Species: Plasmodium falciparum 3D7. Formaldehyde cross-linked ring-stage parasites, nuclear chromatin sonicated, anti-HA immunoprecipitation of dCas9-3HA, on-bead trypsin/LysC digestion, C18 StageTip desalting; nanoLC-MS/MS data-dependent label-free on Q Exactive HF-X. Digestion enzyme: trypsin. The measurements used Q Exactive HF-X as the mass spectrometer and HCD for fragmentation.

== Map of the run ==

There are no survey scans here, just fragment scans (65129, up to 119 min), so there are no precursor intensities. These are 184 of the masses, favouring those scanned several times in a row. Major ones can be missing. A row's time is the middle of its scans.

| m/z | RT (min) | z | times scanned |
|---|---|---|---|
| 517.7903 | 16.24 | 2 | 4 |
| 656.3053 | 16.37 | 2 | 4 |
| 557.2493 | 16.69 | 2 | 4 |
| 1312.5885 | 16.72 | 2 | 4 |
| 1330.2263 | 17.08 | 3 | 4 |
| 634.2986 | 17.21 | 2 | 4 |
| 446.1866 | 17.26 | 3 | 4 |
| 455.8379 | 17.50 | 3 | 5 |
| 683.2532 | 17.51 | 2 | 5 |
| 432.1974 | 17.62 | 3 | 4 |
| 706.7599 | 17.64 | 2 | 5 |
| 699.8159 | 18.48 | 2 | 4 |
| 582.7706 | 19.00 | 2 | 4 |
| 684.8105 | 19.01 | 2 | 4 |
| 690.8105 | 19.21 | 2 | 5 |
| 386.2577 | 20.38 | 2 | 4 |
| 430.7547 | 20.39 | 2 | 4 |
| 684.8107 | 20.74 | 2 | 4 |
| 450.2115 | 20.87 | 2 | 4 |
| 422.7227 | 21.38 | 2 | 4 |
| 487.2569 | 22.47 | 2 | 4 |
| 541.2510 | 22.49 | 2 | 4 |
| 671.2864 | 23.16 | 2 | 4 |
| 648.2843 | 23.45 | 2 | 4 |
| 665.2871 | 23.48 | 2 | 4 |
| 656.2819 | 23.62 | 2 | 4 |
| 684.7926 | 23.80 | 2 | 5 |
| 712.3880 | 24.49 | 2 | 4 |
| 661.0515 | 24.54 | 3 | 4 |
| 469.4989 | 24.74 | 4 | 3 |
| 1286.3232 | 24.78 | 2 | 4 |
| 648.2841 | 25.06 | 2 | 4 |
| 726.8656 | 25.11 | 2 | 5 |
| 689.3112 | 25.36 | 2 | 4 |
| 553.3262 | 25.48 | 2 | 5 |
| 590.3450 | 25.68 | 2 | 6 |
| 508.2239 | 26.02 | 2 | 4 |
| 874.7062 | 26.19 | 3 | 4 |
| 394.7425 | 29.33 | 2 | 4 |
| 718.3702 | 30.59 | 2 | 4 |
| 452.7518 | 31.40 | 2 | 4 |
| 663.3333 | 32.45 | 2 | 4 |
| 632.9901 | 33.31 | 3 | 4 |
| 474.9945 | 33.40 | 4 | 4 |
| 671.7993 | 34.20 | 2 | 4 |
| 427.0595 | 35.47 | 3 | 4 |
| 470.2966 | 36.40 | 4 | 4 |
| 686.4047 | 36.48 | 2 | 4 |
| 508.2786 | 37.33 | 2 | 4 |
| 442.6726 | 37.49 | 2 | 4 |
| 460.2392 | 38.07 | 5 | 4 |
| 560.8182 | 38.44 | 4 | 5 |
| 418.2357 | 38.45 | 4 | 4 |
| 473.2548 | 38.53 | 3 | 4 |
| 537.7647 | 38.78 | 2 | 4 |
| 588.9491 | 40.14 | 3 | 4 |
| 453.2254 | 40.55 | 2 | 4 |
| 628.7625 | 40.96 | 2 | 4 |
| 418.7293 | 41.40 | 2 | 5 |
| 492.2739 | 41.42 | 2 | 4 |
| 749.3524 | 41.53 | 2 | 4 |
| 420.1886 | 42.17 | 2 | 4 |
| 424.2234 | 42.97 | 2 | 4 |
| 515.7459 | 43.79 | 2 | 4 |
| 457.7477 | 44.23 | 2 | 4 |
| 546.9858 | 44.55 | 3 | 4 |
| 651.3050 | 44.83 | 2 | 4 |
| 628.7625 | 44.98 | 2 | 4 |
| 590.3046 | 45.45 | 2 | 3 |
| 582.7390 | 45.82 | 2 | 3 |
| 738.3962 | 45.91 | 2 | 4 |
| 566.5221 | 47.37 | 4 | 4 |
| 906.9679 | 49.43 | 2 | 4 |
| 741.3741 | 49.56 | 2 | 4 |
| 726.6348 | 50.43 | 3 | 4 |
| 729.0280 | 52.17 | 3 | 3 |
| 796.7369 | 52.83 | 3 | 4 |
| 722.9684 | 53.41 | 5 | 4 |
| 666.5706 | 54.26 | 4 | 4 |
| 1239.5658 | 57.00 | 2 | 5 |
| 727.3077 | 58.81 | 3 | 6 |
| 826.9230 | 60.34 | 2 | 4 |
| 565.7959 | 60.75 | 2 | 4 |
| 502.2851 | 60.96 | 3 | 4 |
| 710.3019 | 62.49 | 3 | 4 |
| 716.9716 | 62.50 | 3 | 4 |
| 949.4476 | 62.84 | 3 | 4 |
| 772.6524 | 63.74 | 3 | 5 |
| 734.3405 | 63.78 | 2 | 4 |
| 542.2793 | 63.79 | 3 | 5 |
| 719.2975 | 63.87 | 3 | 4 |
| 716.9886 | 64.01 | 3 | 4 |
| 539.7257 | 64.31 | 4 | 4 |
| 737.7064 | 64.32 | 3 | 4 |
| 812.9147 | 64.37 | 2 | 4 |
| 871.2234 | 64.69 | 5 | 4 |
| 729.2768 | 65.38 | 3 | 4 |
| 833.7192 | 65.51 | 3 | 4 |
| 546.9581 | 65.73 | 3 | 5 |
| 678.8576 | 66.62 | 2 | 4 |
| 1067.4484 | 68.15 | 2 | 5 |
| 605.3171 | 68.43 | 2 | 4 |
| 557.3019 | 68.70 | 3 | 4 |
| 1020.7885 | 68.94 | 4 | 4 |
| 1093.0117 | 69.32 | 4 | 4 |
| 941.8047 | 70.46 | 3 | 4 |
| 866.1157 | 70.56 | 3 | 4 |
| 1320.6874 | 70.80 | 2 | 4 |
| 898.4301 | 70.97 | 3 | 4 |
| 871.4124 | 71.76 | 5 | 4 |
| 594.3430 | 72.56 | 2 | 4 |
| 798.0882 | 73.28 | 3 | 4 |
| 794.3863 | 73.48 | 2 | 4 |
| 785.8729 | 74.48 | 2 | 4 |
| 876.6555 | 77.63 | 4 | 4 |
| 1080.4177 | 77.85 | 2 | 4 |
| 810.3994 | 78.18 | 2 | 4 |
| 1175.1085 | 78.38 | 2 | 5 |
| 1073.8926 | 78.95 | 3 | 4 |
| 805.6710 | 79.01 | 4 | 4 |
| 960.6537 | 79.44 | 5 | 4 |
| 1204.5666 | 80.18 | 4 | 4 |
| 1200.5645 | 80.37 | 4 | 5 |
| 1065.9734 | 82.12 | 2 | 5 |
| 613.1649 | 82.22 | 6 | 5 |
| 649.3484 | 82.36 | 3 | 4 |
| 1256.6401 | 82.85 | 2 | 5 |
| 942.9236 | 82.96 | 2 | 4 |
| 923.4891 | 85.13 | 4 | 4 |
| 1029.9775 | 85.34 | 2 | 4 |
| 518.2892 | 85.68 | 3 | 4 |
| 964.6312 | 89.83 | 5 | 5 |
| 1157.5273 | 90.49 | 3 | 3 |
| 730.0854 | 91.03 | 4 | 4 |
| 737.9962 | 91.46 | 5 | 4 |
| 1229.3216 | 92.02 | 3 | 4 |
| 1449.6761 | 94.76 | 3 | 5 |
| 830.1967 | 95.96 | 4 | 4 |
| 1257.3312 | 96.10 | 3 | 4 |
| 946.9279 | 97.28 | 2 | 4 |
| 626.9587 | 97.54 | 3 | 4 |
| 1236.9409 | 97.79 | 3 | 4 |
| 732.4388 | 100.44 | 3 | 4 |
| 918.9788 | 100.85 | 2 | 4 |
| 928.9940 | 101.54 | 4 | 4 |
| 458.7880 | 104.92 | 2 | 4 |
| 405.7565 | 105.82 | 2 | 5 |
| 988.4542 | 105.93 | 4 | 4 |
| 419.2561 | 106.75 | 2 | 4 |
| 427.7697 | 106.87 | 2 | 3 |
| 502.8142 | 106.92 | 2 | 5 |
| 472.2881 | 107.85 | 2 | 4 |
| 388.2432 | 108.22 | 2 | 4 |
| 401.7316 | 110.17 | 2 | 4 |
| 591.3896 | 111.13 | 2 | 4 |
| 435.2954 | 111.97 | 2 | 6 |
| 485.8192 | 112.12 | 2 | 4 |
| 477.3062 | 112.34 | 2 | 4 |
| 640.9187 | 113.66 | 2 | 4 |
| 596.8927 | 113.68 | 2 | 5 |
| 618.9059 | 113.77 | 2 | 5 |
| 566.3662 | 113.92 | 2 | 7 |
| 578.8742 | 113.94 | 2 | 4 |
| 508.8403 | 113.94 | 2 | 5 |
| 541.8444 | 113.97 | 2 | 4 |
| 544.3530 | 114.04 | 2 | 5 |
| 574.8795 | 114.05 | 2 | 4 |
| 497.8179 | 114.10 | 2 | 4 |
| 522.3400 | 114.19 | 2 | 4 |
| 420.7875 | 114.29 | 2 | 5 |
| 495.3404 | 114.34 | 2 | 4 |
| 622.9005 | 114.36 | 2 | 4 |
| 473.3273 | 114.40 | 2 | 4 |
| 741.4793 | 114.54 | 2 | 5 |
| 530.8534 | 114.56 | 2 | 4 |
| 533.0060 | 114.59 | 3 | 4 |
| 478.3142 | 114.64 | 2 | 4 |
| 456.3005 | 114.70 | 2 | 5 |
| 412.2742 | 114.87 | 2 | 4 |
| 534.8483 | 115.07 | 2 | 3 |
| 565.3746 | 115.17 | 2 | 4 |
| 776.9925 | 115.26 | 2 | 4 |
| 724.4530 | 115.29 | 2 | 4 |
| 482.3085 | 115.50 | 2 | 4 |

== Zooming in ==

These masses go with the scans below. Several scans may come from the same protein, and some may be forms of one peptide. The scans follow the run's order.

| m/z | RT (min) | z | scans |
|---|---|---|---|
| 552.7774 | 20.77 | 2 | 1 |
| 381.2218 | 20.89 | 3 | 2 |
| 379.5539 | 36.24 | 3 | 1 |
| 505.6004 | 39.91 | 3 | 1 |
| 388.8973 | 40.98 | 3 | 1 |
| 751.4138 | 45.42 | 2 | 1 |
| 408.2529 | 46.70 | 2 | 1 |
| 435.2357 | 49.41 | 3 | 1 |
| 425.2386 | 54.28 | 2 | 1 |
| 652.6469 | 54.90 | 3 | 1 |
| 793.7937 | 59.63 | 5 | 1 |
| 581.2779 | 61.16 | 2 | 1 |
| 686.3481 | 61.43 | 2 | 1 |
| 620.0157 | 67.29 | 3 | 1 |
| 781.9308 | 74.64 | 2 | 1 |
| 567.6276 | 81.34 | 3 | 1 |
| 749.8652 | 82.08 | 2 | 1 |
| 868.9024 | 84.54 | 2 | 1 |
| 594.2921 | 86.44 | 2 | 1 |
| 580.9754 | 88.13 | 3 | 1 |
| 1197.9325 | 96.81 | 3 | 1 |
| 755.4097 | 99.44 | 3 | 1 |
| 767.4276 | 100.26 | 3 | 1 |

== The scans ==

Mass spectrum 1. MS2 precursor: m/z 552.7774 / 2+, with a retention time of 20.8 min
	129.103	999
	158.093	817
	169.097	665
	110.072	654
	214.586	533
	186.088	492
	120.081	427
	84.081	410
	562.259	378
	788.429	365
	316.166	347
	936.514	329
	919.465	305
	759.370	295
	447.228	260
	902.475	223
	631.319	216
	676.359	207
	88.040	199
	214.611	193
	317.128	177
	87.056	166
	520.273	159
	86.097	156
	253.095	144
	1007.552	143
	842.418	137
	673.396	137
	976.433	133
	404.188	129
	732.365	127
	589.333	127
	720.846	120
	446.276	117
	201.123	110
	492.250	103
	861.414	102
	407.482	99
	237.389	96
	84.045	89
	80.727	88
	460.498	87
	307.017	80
What it could be:
- NAMDNLNGKK 90%
From: Polyadenylate-binding protein (PF3D7_1224300, Q8I5H4)
Labelled peaks: [(84.081, "imm K-NH3"), (86.097, "imm L/I"), (87.056, "a_1"), (88.040, "imm D"), (129.103, "y_1-H2O"), (158.093, "a_2"), (186.088, "b_2"), (317.128, "b_3"), (446.276, "y_4"), (673.396, "y_6"), (788.429, "y_7"), (919.465, "y_8")]

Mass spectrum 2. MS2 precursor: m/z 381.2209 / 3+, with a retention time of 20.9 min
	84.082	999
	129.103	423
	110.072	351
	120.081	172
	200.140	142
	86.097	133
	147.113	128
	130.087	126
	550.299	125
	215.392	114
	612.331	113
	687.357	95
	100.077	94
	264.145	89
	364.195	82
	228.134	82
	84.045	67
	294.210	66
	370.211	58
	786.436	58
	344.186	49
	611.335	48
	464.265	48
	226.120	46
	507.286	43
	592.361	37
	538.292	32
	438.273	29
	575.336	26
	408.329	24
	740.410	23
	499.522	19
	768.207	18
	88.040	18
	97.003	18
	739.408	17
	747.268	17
What it could be:
- KNLVHFQQK 99%
From: 60S ribosomal protein L24, putative (PF3D7_1309100, Q8IEM3)
Labelled peaks: [(84.045, "imm Q-NH3"), (84.082, "imm K-NH3"), (86.097, "imm L/I"), (110.072, "imm H"), (120.081, "imm F"), (129.103, "y_1-H2O"), (130.087, "y_1-NH3"), (147.113, "y_1"), (226.120, "b_2-NH3"), (344.186, "y_5²⁺"), (370.211, "b_6²⁺"), (438.273, "b_4-NH3"), (464.265, "int. NLVH"), (507.286, "y_8²⁺"), (550.299, "y_4"), (575.336, "b_5-NH3"), (592.361, "b_5"), (687.357, "y_5"), (786.436, "y_6")]

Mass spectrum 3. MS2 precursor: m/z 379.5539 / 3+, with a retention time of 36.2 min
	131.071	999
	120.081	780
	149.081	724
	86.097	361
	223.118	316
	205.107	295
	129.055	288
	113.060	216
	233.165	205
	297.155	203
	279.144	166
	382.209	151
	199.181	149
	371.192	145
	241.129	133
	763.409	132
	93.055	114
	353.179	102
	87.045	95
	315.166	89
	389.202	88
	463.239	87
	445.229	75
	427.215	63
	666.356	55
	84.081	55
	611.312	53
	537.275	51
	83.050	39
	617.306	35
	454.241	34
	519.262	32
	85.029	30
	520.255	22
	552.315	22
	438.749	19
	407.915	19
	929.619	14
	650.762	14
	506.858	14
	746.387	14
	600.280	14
What it could be:
- FLLPNNKYK 98%
From: 60S ribosomal protein L32 (PF3D7_0903900, Q8I3B0)
Labelled peaks: [(84.081, "imm K-NH3"), (86.097, "imm L/I"), (120.081, "imm F"), (233.165, "a_2"), (382.209, "y_6²⁺"), (438.749, "y_7²⁺"), (454.241, "int. PNNK"), (552.315, "y_4"), (617.306, "int. PNNKY"), (666.356, "y_5"), (746.387, "y_6-NH3"), (763.409, "y_6")]

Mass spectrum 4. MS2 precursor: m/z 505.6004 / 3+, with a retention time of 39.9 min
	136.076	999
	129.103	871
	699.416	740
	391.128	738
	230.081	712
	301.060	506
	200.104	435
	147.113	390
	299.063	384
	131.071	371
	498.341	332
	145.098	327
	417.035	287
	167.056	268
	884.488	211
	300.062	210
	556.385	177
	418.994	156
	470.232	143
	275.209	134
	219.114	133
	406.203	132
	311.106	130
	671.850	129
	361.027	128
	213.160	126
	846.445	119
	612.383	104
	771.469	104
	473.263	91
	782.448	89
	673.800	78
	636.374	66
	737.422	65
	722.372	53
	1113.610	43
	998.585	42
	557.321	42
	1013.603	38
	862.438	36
What it could be:
- ATNDTKFTNLYVK 99%
From: Polyadenylate-binding protein (PF3D7_1224300, Q8I5H4)
Labelled peaks: [(129.103, "y_1-H2O"), (136.076, "imm Y"), (145.098, "a_2"), (147.113, "y_1"), (557.321, "y_9²⁺"), (636.374, "y_5"), (671.850, "y_11²⁺"), (722.372, "y_12²⁺"), (737.422, "y_6"), (884.488, "y_7"), (1113.610, "y_9")]

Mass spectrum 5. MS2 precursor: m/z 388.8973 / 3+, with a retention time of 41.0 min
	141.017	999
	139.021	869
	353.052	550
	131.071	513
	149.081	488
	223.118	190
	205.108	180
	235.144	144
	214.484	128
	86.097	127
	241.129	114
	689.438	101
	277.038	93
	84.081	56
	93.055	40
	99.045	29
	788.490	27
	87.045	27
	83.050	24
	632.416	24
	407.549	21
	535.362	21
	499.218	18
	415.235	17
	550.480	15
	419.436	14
What it could be:
- NVYVGPFIKK 90%
From: Polyadenylate-binding protein (PF3D7_1224300, Q8I5H4)
Labelled peaks: [(84.081, "imm K-NH3"), (86.097, "imm L/I"), (535.362, "y_4"), (632.416, "y_5"), (689.438, "y_6"), (788.490, "y_7")]

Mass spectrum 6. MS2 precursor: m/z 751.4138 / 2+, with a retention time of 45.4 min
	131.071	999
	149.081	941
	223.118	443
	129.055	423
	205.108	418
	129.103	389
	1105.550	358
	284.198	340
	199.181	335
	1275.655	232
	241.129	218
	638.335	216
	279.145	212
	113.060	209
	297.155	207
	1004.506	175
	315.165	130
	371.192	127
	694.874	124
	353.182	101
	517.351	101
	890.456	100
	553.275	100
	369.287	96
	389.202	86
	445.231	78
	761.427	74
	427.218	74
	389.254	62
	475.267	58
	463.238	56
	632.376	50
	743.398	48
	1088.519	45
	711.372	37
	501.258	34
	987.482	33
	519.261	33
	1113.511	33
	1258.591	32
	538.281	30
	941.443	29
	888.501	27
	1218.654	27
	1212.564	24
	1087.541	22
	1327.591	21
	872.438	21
What it could be:
- LLGLTNEEDKTIR 99%
From: Peroxiredoxin (PF3D7_1027300, Q8IJD0)
Labelled peaks: [(199.181, "a_2"), (284.198, "b_3"), (389.254, "y_3"), (517.351, "y_4"), (553.275, "y_9²⁺"), (632.376, "y_5"), (638.335, "y_11²⁺"), (694.874, "y_12²⁺"), (743.398, "y_6-H2O"), (761.427, "y_6"), (872.438, "y_7-H2O"), (890.456, "y_7"), (987.482, "y_8-NH3"), (1004.506, "y_8"), (1087.541, "y_9-H2O"), (1088.519, "y_9-NH3"), (1105.550, "y_9"), (1218.654, "y_10"), (1275.655, "y_11")]

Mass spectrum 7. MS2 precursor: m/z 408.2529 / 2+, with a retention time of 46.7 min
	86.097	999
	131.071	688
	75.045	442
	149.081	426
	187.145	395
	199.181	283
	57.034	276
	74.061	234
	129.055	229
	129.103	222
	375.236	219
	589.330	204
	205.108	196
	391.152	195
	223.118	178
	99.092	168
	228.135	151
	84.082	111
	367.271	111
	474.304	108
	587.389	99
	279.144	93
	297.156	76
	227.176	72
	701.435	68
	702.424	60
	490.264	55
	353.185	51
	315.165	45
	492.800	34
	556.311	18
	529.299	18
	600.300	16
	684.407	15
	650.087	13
What it could be:
- IIVDLSR 95%
From: Protein transport protein SEC31 (PF3D7_0214100, O96221)
Labelled peaks: [(86.097, "imm L/I"), (199.181, "a_2"), (227.176, "b_2"), (375.236, "y_3"), (490.264, "y_4"), (589.330, "y_5"), (684.407, "y_6-H2O"), (702.424, "y_6")]

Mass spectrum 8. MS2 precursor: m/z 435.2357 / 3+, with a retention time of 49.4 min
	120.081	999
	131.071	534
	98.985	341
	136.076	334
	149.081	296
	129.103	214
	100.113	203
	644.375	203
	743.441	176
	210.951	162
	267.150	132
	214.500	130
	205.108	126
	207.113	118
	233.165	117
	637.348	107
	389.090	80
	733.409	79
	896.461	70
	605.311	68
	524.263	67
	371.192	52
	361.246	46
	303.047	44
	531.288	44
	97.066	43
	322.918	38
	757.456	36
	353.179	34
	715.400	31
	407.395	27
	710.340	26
What it could be: not identified

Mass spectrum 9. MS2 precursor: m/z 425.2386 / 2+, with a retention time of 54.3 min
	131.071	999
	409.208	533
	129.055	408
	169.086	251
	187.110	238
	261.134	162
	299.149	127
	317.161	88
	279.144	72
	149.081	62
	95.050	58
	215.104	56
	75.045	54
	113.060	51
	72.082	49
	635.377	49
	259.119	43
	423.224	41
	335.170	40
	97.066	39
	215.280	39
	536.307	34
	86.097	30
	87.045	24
What it could be:
- DVVEFLK 30%
From: Erythrocyte membrane protein 1 (K9K3Z4), if the peptide is right
Labelled peaks: [(72.082, "imm V"), (86.097, "imm L/I"), (187.110, "a_2"), (215.104, "b_2"), (536.307, "y_4"), (635.377, "y_5")]

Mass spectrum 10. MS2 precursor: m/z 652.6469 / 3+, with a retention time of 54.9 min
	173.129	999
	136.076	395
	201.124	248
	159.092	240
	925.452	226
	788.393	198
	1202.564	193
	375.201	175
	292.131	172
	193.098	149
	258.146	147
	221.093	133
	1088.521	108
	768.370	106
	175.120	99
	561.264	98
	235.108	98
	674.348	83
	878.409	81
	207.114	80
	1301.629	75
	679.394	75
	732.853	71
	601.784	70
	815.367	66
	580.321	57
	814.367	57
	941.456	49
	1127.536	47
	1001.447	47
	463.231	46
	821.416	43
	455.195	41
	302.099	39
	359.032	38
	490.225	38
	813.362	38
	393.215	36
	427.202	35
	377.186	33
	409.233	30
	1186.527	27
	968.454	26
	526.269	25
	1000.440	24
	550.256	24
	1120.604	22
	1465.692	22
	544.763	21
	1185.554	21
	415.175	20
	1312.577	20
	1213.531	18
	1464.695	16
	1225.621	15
What it could be:
- SLGYAYVNYHNLADAER 99%
From: Polyadenylate-binding protein (PF3D7_1224300, Q8I5H4)
Labelled peaks: [(136.076, "imm Y"), (173.129, "a_2"), (175.120, "y_1"), (193.098, "int. GY-CO"), (201.124, "b_2"), (207.114, "int. YA-CO"), (221.093, "int. GY"), (235.108, "int. YA"), (258.146, "b_3"), (292.131, "int. GYA"), (375.201, "y_3"), (377.186, "int. YVN"), (415.175, "int. NYH"), (455.195, "int. GYAY"), (463.231, "y_8²⁺"), (490.225, "y_4"), (544.763, "y_9²⁺"), (561.264, "y_5"), (601.784, "y_10²⁺"), (674.348, "y_6"), (732.853, "y_12²⁺"), (768.370, "y_13²⁺"), (788.393, "y_7"), (878.409, "y_15²⁺"), (925.452, "y_8"), (1088.521, "y_9"), (1202.564, "y_10"), (1301.629, "y_11"), (1464.695, "y_12"), (1465.692, "y_12 M+1")]

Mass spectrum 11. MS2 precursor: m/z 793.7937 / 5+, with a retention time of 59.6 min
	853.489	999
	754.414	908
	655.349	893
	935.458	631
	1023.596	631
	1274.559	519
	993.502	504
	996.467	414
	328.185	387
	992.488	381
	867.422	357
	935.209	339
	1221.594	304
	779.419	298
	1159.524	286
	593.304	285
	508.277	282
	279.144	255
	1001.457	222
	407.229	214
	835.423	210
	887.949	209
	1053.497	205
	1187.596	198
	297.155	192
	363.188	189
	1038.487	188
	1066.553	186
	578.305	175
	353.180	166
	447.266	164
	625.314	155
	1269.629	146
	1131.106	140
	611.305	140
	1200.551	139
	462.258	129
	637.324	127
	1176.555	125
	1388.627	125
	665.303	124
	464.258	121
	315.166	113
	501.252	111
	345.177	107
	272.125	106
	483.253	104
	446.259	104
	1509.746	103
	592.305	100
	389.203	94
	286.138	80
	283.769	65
What it could be:
- VEVLNHNGETTSFYNEVEKHKENNEGIVVFTYPK 90%
From: Peroxiredoxin (PF3D7_1027300, Q8IJD0)
Labelled peaks: [(328.185, "b_3"), (407.229, "y_3"), (464.258, "int. VLNH"), (508.277, "y_4"), (592.305, "y_15³⁺"), (637.324, "y_5-H2O"), (655.349, "y_5"), (754.414, "y_6"), (853.489, "y_7"), (887.949, "y_15²⁺"), (992.488, "b_9"), (1023.596, "y_9"), (1176.555, "b_11-H2O"), (1187.596, "y_20²⁺"), (1509.746, "y_13")]

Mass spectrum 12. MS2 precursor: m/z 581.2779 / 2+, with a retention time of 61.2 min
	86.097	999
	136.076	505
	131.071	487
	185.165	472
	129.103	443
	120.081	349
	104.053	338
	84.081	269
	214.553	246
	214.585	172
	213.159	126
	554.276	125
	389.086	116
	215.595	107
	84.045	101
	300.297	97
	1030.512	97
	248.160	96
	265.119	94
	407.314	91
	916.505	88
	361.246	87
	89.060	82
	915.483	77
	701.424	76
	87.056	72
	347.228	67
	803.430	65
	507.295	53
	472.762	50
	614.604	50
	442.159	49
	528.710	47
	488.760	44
What it could be:
- MDYDYILTK 98%
From: Phosphoglycerate mutase, putative (PF3D7_0310300, C0H469)
Labelled peaks: [(84.081, "imm K-NH3"), (86.097, "imm L/I"), (104.053, "imm M"), (129.103, "y_1-H2O"), (136.076, "imm Y"), (248.160, "y_2"), (361.246, "y_3"), (442.159, "int. YDY"), (915.483, "y_7"), (1030.512, "y_8")]

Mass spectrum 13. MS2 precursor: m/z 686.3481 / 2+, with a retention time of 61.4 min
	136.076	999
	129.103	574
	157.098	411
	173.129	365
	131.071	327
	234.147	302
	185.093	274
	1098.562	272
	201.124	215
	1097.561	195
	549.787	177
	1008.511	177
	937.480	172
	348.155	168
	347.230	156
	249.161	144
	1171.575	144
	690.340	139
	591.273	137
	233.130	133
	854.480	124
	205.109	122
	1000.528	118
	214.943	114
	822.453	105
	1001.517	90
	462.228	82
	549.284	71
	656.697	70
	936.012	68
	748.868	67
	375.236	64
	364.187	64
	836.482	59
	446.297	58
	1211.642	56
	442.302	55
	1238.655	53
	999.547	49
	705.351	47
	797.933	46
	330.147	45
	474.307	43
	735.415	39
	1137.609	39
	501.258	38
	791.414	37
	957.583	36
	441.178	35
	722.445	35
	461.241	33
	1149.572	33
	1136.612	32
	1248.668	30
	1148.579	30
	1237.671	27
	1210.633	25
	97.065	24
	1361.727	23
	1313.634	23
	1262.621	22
What it could be:
- SLYADSNFVSIR 99%
From: RNA-splicing ligase RtcB homolog (RTCB, Q8IIU6)
Labelled peaks: [(136.076, "imm Y"), (173.129, "a_2"), (201.124, "b_2"), (364.187, "b_3"), (375.236, "y_3"), (474.307, "y_4"), (735.415, "y_6"), (822.453, "y_7"), (937.480, "y_8"), (1008.511, "y_9"), (1171.575, "y_10")]
Probable co-eluting peptide: VSESLSLKLPPNVVEESAR/3 at m/z 685.38, with y_4 462.228, y_5 591.273, y_6 690.340, y_10 1097.561

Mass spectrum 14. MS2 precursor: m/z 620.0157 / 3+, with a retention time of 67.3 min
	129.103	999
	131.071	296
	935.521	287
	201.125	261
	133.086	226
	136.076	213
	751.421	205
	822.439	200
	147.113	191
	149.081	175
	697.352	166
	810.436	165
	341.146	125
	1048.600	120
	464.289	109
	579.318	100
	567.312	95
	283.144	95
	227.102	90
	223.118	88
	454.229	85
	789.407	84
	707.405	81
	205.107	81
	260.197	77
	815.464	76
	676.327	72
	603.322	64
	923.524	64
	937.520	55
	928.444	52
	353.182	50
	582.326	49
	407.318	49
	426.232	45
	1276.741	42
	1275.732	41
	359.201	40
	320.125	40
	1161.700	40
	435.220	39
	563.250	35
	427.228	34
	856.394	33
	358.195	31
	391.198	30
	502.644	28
What it could be:
- DLKPENLLLDKDGFIK 99%
From: cAMP-dependent protein kinase catalytic subunit (PF3D7_0934800, Q7K6A0)
Labelled peaks: [(129.103, "y_1-H2O"), (147.113, "y_1"), (201.125, "a_2"), (227.102, "int. PE"), (260.197, "y_2"), (320.125, "int. DGF"), (341.146, "int. PEN"), (454.229, "int. PENL"), (464.289, "y_4"), (567.312, "b_10-H2O²⁺"), (579.318, "y_5"), (697.352, "b_6"), (707.405, "y_6"), (751.421, "y_13²⁺"), (810.436, "b_7"), (815.464, "y_14²⁺"), (822.439, "y_7"), (923.524, "b_8"), (935.521, "y_8"), (1048.600, "y_9"), (1161.700, "y_10"), (1275.732, "y_11"), (1276.741, "y_11 M+1")]

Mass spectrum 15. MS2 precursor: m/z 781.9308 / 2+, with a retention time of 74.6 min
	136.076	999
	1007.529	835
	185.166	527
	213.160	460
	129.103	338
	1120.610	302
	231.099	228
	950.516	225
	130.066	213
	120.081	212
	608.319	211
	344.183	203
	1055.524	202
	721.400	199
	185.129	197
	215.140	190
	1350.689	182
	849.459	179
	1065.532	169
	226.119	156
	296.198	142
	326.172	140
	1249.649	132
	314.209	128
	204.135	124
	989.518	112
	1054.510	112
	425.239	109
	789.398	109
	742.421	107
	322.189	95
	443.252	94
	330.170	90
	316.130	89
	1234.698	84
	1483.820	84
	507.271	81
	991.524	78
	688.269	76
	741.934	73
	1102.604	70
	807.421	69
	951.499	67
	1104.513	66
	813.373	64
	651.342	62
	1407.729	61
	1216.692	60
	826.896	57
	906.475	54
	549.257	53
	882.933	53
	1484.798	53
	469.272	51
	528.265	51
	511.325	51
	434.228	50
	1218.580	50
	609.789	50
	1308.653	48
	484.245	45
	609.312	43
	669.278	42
What it could be:
- VLTELGTQITNAFR 99%
From: Signal recognition particle 54 kDa protein (PF3D7_1450100, Q8IKX4)
Labelled peaks: [(120.081, "imm F"), (185.166, "a_2"), (213.160, "b_2"), (215.140, "int. LT"), (231.099, "int. TE"), (296.198, "b_3-H2O"), (314.209, "b_3"), (322.189, "y_2"), (326.172, "int. LTE-H2O"), (344.183, "int. LTE"), (425.239, "y_7²⁺"), (443.252, "b_4"), (507.271, "y_4"), (608.319, "y_5"), (721.400, "y_6"), (849.459, "y_7"), (950.516, "y_8"), (989.518, "y_9-H2O"), (1007.529, "y_9"), (1102.604, "y_10-H2O"), (1120.610, "y_10"), (1249.649, "y_11"), (1350.689, "y_12")]

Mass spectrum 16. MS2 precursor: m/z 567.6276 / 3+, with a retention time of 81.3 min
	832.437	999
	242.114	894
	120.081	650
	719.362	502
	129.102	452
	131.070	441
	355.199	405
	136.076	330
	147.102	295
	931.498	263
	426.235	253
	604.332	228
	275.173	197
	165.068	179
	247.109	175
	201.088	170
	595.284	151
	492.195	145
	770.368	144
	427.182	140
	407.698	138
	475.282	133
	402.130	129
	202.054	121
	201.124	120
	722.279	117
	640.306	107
What it could be:
- [+42.0106]-AQLAENTVLDESIQK 99%
From: Peroxiredoxin (PF3D7_1027300, Q8IJD0)
Labelled peaks: [(129.102, "y_1-H2O"), (201.088, "int. AE"), (201.124, "int. TV"), (242.114, "b_2"), (275.173, "y_2"), (355.199, "b_3"), (426.235, "b_4"), (475.282, "y_4"), (604.332, "y_5"), (719.362, "y_6"), (770.368, "b_7"), (832.437, "y_7"), (931.498, "y_8")]

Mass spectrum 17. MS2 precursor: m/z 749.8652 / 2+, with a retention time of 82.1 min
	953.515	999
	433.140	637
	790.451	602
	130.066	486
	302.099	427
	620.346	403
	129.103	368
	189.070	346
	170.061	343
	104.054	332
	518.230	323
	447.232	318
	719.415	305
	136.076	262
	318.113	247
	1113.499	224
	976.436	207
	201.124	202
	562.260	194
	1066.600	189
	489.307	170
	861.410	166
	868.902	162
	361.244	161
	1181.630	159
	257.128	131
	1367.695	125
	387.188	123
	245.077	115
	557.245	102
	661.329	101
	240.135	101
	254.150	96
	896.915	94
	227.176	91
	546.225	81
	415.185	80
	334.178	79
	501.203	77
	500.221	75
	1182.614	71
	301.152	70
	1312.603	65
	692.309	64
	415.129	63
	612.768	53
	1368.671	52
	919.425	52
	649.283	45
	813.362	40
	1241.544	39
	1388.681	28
What it could be:
- MGEDIYAVMQTLK 99%
From: Succinate--CoA ligase [ADP-forming] subunit alpha, mitochondrial (PF3D7_1108500, Q8IIR8)
Labelled peaks: [(104.054, "imm M"), (129.103, "y_1-H2O"), (136.076, "imm Y"), (189.070, "b_2"), (245.077, "int. ED"), (302.099, "int. GED"), (318.113, "b_3"), (334.178, "int. YAV"), (361.244, "y_3"), (415.129, "b_4-H2O"), (415.185, "int. GEDI"), (433.140, "b_4"), (489.307, "y_4"), (518.230, "a_5"), (546.225, "b_5"), (620.346, "y_5"), (719.415, "y_6"), (790.451, "y_7"), (953.515, "y_8"), (1066.600, "y_9"), (1181.630, "y_10"), (1367.695, "y_12")]

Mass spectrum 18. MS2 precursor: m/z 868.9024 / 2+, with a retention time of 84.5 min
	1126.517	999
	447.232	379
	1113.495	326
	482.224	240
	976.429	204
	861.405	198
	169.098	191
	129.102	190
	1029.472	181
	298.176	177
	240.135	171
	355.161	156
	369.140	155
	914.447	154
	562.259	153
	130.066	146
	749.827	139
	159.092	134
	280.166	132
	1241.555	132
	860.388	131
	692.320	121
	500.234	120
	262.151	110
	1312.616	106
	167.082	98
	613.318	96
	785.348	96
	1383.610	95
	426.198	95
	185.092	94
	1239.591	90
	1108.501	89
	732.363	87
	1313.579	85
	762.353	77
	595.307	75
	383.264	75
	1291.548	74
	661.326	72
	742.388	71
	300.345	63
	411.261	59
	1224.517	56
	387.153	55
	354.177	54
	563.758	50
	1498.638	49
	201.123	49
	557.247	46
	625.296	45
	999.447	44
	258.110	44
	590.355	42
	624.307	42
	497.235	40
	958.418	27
What it could be: unassigned

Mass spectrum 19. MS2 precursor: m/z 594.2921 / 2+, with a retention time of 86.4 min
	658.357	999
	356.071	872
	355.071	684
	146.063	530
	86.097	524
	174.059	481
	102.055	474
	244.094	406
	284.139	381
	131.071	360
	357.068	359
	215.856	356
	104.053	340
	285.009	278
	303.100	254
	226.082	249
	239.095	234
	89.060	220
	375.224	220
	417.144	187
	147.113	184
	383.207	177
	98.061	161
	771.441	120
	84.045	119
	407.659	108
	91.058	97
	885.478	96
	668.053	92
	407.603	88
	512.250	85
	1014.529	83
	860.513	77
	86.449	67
What it could be:
- [+42.0106]-MENIPWVEK 99%
From: Replication factor C subunit 2, putative (PF3D7_0218000, O96260)
Labelled peaks: [(84.045, "imm E-H2O"), (86.097, "imm L/I"), (102.055, "imm E"), (104.053, "imm M"), (146.063, "a_1"), (147.113, "y_1"), (174.059, "b_1"), (226.082, "int. EN-H2O"), (244.094, "int. EN"), (284.139, "int. PW"), (303.100, "b_2"), (375.224, "y_3"), (383.207, "int. PWV"), (417.144, "b_3"), (512.250, "int. PWVE"), (658.357, "y_5"), (771.441, "y_6"), (885.478, "y_7"), (1014.529, "y_8")]

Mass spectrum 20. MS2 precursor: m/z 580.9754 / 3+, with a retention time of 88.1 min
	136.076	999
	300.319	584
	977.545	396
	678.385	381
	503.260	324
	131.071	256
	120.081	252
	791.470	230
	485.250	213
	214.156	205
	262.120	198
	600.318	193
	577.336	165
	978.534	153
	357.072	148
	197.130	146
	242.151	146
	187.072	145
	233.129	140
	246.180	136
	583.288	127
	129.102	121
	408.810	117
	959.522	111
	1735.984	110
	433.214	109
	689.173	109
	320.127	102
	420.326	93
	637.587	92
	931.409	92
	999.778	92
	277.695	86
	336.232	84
What it could be:
- QLFNPYGEITSMIVK with an M+1 precursor 99%
From: Polyadenylate-binding protein (PF3D7_1224300, Q8I5H4)
Labelled peaks: [(120.081, "imm F"), (129.102, "y_1-H2O"), (136.076, "imm Y"), (187.072, "int. GE"), (214.156, "a_2"), (242.151, "b_2"), (246.180, "y_2"), (262.120, "int. FN"), (320.127, "int. TSM"), (433.214, "int. ITSM"), (485.250, "b_4-H2O"), (503.260, "b_4"), (577.336, "y_5"), (583.288, "b_5-NH3"), (600.318, "b_5"), (678.385, "y_6"), (791.470, "y_7"), (959.522, "y_9-H2O"), (977.545, "y_9")]

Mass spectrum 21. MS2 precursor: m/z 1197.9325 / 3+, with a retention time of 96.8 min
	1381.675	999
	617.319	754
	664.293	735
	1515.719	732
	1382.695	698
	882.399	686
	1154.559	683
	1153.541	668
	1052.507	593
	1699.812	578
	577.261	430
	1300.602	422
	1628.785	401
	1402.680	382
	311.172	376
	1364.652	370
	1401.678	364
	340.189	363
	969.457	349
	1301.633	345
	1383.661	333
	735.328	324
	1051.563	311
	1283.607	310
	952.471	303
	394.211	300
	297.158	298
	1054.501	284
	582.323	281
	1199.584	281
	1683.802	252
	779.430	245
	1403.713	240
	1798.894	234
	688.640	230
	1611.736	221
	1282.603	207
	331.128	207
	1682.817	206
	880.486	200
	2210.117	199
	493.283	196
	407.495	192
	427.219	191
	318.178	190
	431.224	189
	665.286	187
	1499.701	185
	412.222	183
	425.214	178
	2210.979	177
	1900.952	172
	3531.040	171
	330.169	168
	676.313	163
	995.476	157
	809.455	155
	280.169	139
What it could be:
- SNEPAQQTLGQQVPVNTVALNTFTGLFASGSDNGK with an M+1 precursor 99%
From: Chromatin assembly factor 1 protein WD40 domain, putative (PF3D7_0110700, Q8I238)
Labelled peaks: [(297.158, "int. PAQ"), (311.172, "int. PVN"), (318.178, "y_3"), (331.128, "b_3"), (412.222, "int. PVNT"), (425.214, "int. PAQQ"), (577.261, "y_6"), (582.323, "int. PVNTVA"), (664.293, "y_7"), (735.328, "y_8"), (882.399, "y_9"), (969.457, "b_9"), (995.476, "y_10"), (1052.507, "y_11"), (1153.541, "y_12"), (1154.559, "b_11"), (1282.603, "b_12"), (1283.607, "y_13-NH3"), (1300.602, "y_13"), (1364.652, "b_13-NH3"), (1381.675, "b_13"), (1383.661, "y_14-H2O"), (1401.678, "y_14"), (1402.680, "y_14 M+1"), (1515.719, "y_15"), (1611.736, "y_16-NH3"), (1628.785, "y_16"), (1682.817, "y_17-NH3"), (1699.812, "y_17"), (1798.894, "y_18"), (2210.117, "y_22")]

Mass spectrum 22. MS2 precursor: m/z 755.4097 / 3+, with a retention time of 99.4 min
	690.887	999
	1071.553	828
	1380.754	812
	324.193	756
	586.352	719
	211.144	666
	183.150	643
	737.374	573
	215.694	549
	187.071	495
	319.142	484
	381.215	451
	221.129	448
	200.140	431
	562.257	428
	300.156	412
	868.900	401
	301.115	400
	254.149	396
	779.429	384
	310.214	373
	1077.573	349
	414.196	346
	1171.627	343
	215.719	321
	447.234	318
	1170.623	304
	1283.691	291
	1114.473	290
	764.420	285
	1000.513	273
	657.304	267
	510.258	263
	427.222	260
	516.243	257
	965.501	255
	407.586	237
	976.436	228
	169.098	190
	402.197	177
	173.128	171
What it could be:
- [-17.0265]-QVLGENLFPLVANYHPTLAGK 99%
From: Polyadenylate-binding protein (PF3D7_1224300, Q8I5H4)
Labelled peaks: [(183.150, "int. PL-CO"), (187.071, "int. GE"), (211.144, "int. PL"), (300.156, "int. LGE"), (301.115, "int. GEN"), (324.193, "b_3"), (381.215, "b_4"), (414.196, "int. LGEN"), (510.258, "b_5"), (586.352, "y_6"), (690.887, "y_13²⁺"), (737.374, "b_7"), (764.420, "y_14²⁺"), (1000.513, "y_9"), (1071.553, "y_10"), (1077.573, "b_10-NH3"), (1170.623, "y_11"), (1171.627, "y_11 M+1"), (1283.691, "y_12"), (1380.754, "y_13")]

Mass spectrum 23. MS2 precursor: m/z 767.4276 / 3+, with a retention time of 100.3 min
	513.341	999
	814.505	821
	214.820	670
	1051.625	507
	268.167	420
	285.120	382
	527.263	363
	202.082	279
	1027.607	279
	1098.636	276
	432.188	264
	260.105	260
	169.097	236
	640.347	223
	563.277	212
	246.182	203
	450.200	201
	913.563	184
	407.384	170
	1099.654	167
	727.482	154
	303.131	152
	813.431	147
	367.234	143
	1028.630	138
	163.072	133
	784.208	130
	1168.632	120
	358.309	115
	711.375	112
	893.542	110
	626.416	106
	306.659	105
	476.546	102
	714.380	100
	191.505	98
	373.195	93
What it could be:
- NSTFLPAVMQIANVSTLPGIVK 99%
From: RNA-splicing ligase RtcB homolog (RTCB, Q8IIU6)
Labelled peaks: [(169.097, "int. PA"), (202.082, "b_2"), (246.182, "y_2"), (260.105, "int. MQ"), (268.167, "int. PAV"), (285.120, "b_3-H2O"), (303.131, "b_3"), (367.234, "int. PGIV"), (432.188, "b_4-H2O"), (450.200, "b_4"), (513.341, "y_5"), (527.263, "int. PAVMQ"), (563.277, "b_5"), (626.416, "y_6"), (640.347, "int. PAVMQI"), (727.482, "y_7"), (814.505, "y_8"), (913.563, "y_9"), (1027.607, "y_10"), (1098.636, "y_11")]

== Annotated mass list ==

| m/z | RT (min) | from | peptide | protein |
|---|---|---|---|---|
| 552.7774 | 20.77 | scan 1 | NAMDNLNGKK | Polyadenylate-binding protein (Q8I5H4) |
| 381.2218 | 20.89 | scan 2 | KNLVHFQQK | 60S ribosomal protein L24, putative (Q8IEM3) |
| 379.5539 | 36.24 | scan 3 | FLLPNNKYK | 60S ribosomal protein L32 (Q8I3B0) |
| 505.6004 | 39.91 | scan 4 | ATNDTKFTNLYVK | Polyadenylate-binding protein (Q8I5H4) |
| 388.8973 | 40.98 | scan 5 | NVYVGPFIKK | Polyadenylate-binding protein (Q8I5H4) |
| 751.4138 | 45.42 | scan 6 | LLGLTNEEDKTIR | Peroxiredoxin (Q8IJD0) |
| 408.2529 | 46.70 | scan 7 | IIVDLSR | Protein transport protein SEC31 (O96221) |
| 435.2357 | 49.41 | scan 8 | unknown | - |
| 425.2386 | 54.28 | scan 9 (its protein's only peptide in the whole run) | DVVEFLK (only a guess) | Erythrocyte membrane protein 1 (K9K3Z4), if the peptide is right (rests on one peptide) |
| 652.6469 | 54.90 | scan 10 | SLGYAYVNYHNLADAER | Polyadenylate-binding protein (Q8I5H4) |
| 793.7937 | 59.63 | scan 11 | VEVLNHNGETTSFYNEVEKHKENNEGIVVFTYPK | Peroxiredoxin (Q8IJD0) |
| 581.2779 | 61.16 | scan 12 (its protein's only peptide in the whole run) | MDYDYILTK | Phosphoglycerate mutase, putative (C0H469) (rests on one peptide) |
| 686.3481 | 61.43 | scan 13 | SLYADSNFVSIR | RTCB |
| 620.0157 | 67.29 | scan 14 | DLKPENLLLDKDGFIK | cAMP-dependent protein kinase catalytic subunit (Q7K6A0) |
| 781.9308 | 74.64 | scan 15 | VLTELGTQITNAFR | Signal recognition particle 54 kDa protein (Q8IKX4) |
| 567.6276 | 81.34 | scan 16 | [+42.0106]-AQLAENTVLDESIQK | Peroxiredoxin (Q8IJD0) |
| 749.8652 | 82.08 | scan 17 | MGEDIYAVMQTLK | Succinate--CoA ligase [ADP-forming] subunit alpha, mitochondrial (Q8IIR8) |
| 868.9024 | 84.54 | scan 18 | unknown | - |
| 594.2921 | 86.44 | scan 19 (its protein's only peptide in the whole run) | [+42.0106]-MENIPWVEK | Replication factor C subunit 2, putative (O96260) (rests on one peptide) |
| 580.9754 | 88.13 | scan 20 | QLFNPYGEITSMIVK with an M+1 precursor | Polyadenylate-binding protein (Q8I5H4) |
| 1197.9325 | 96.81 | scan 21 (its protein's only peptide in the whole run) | SNEPAQQTLGQQVPVNTVALNTFTGLFASGSDNGK with an M+1 precursor | Chromatin assembly factor 1 protein WD40 domain, putative (Q8I238) (rests on one peptide) |
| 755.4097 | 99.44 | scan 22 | [-17.0265]-QVLGENLFPLVANYHPTLAGK | Polyadenylate-binding protein (Q8I5H4) |
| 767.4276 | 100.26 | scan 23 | NSTFLPAVMQIANVSTLPGIVK | RTCB |

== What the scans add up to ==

- Scans 1, 4, 5, 10, 20 and 22: 6 peptides of Polyadenylate-binding protein (PF3D7_1224300, Q8I5H4). These scans cover residues 56-72, 173-182, 186-198, 211-225, 246-255 and 817-837 of its 875 residues.
- Scans 6, 11 and 16: 3 peptides of Peroxiredoxin (PF3D7_1027300, Q8IJD0). These scans cover residues 2-50 and 112-124 of its 393 residues.
- Scans 13 and 23: 2 peptides of RNA-splicing ligase RtcB homolog (RTCB, Q8IIU6). These scans cover residues 60-81 and 200-211 of its 506 residues.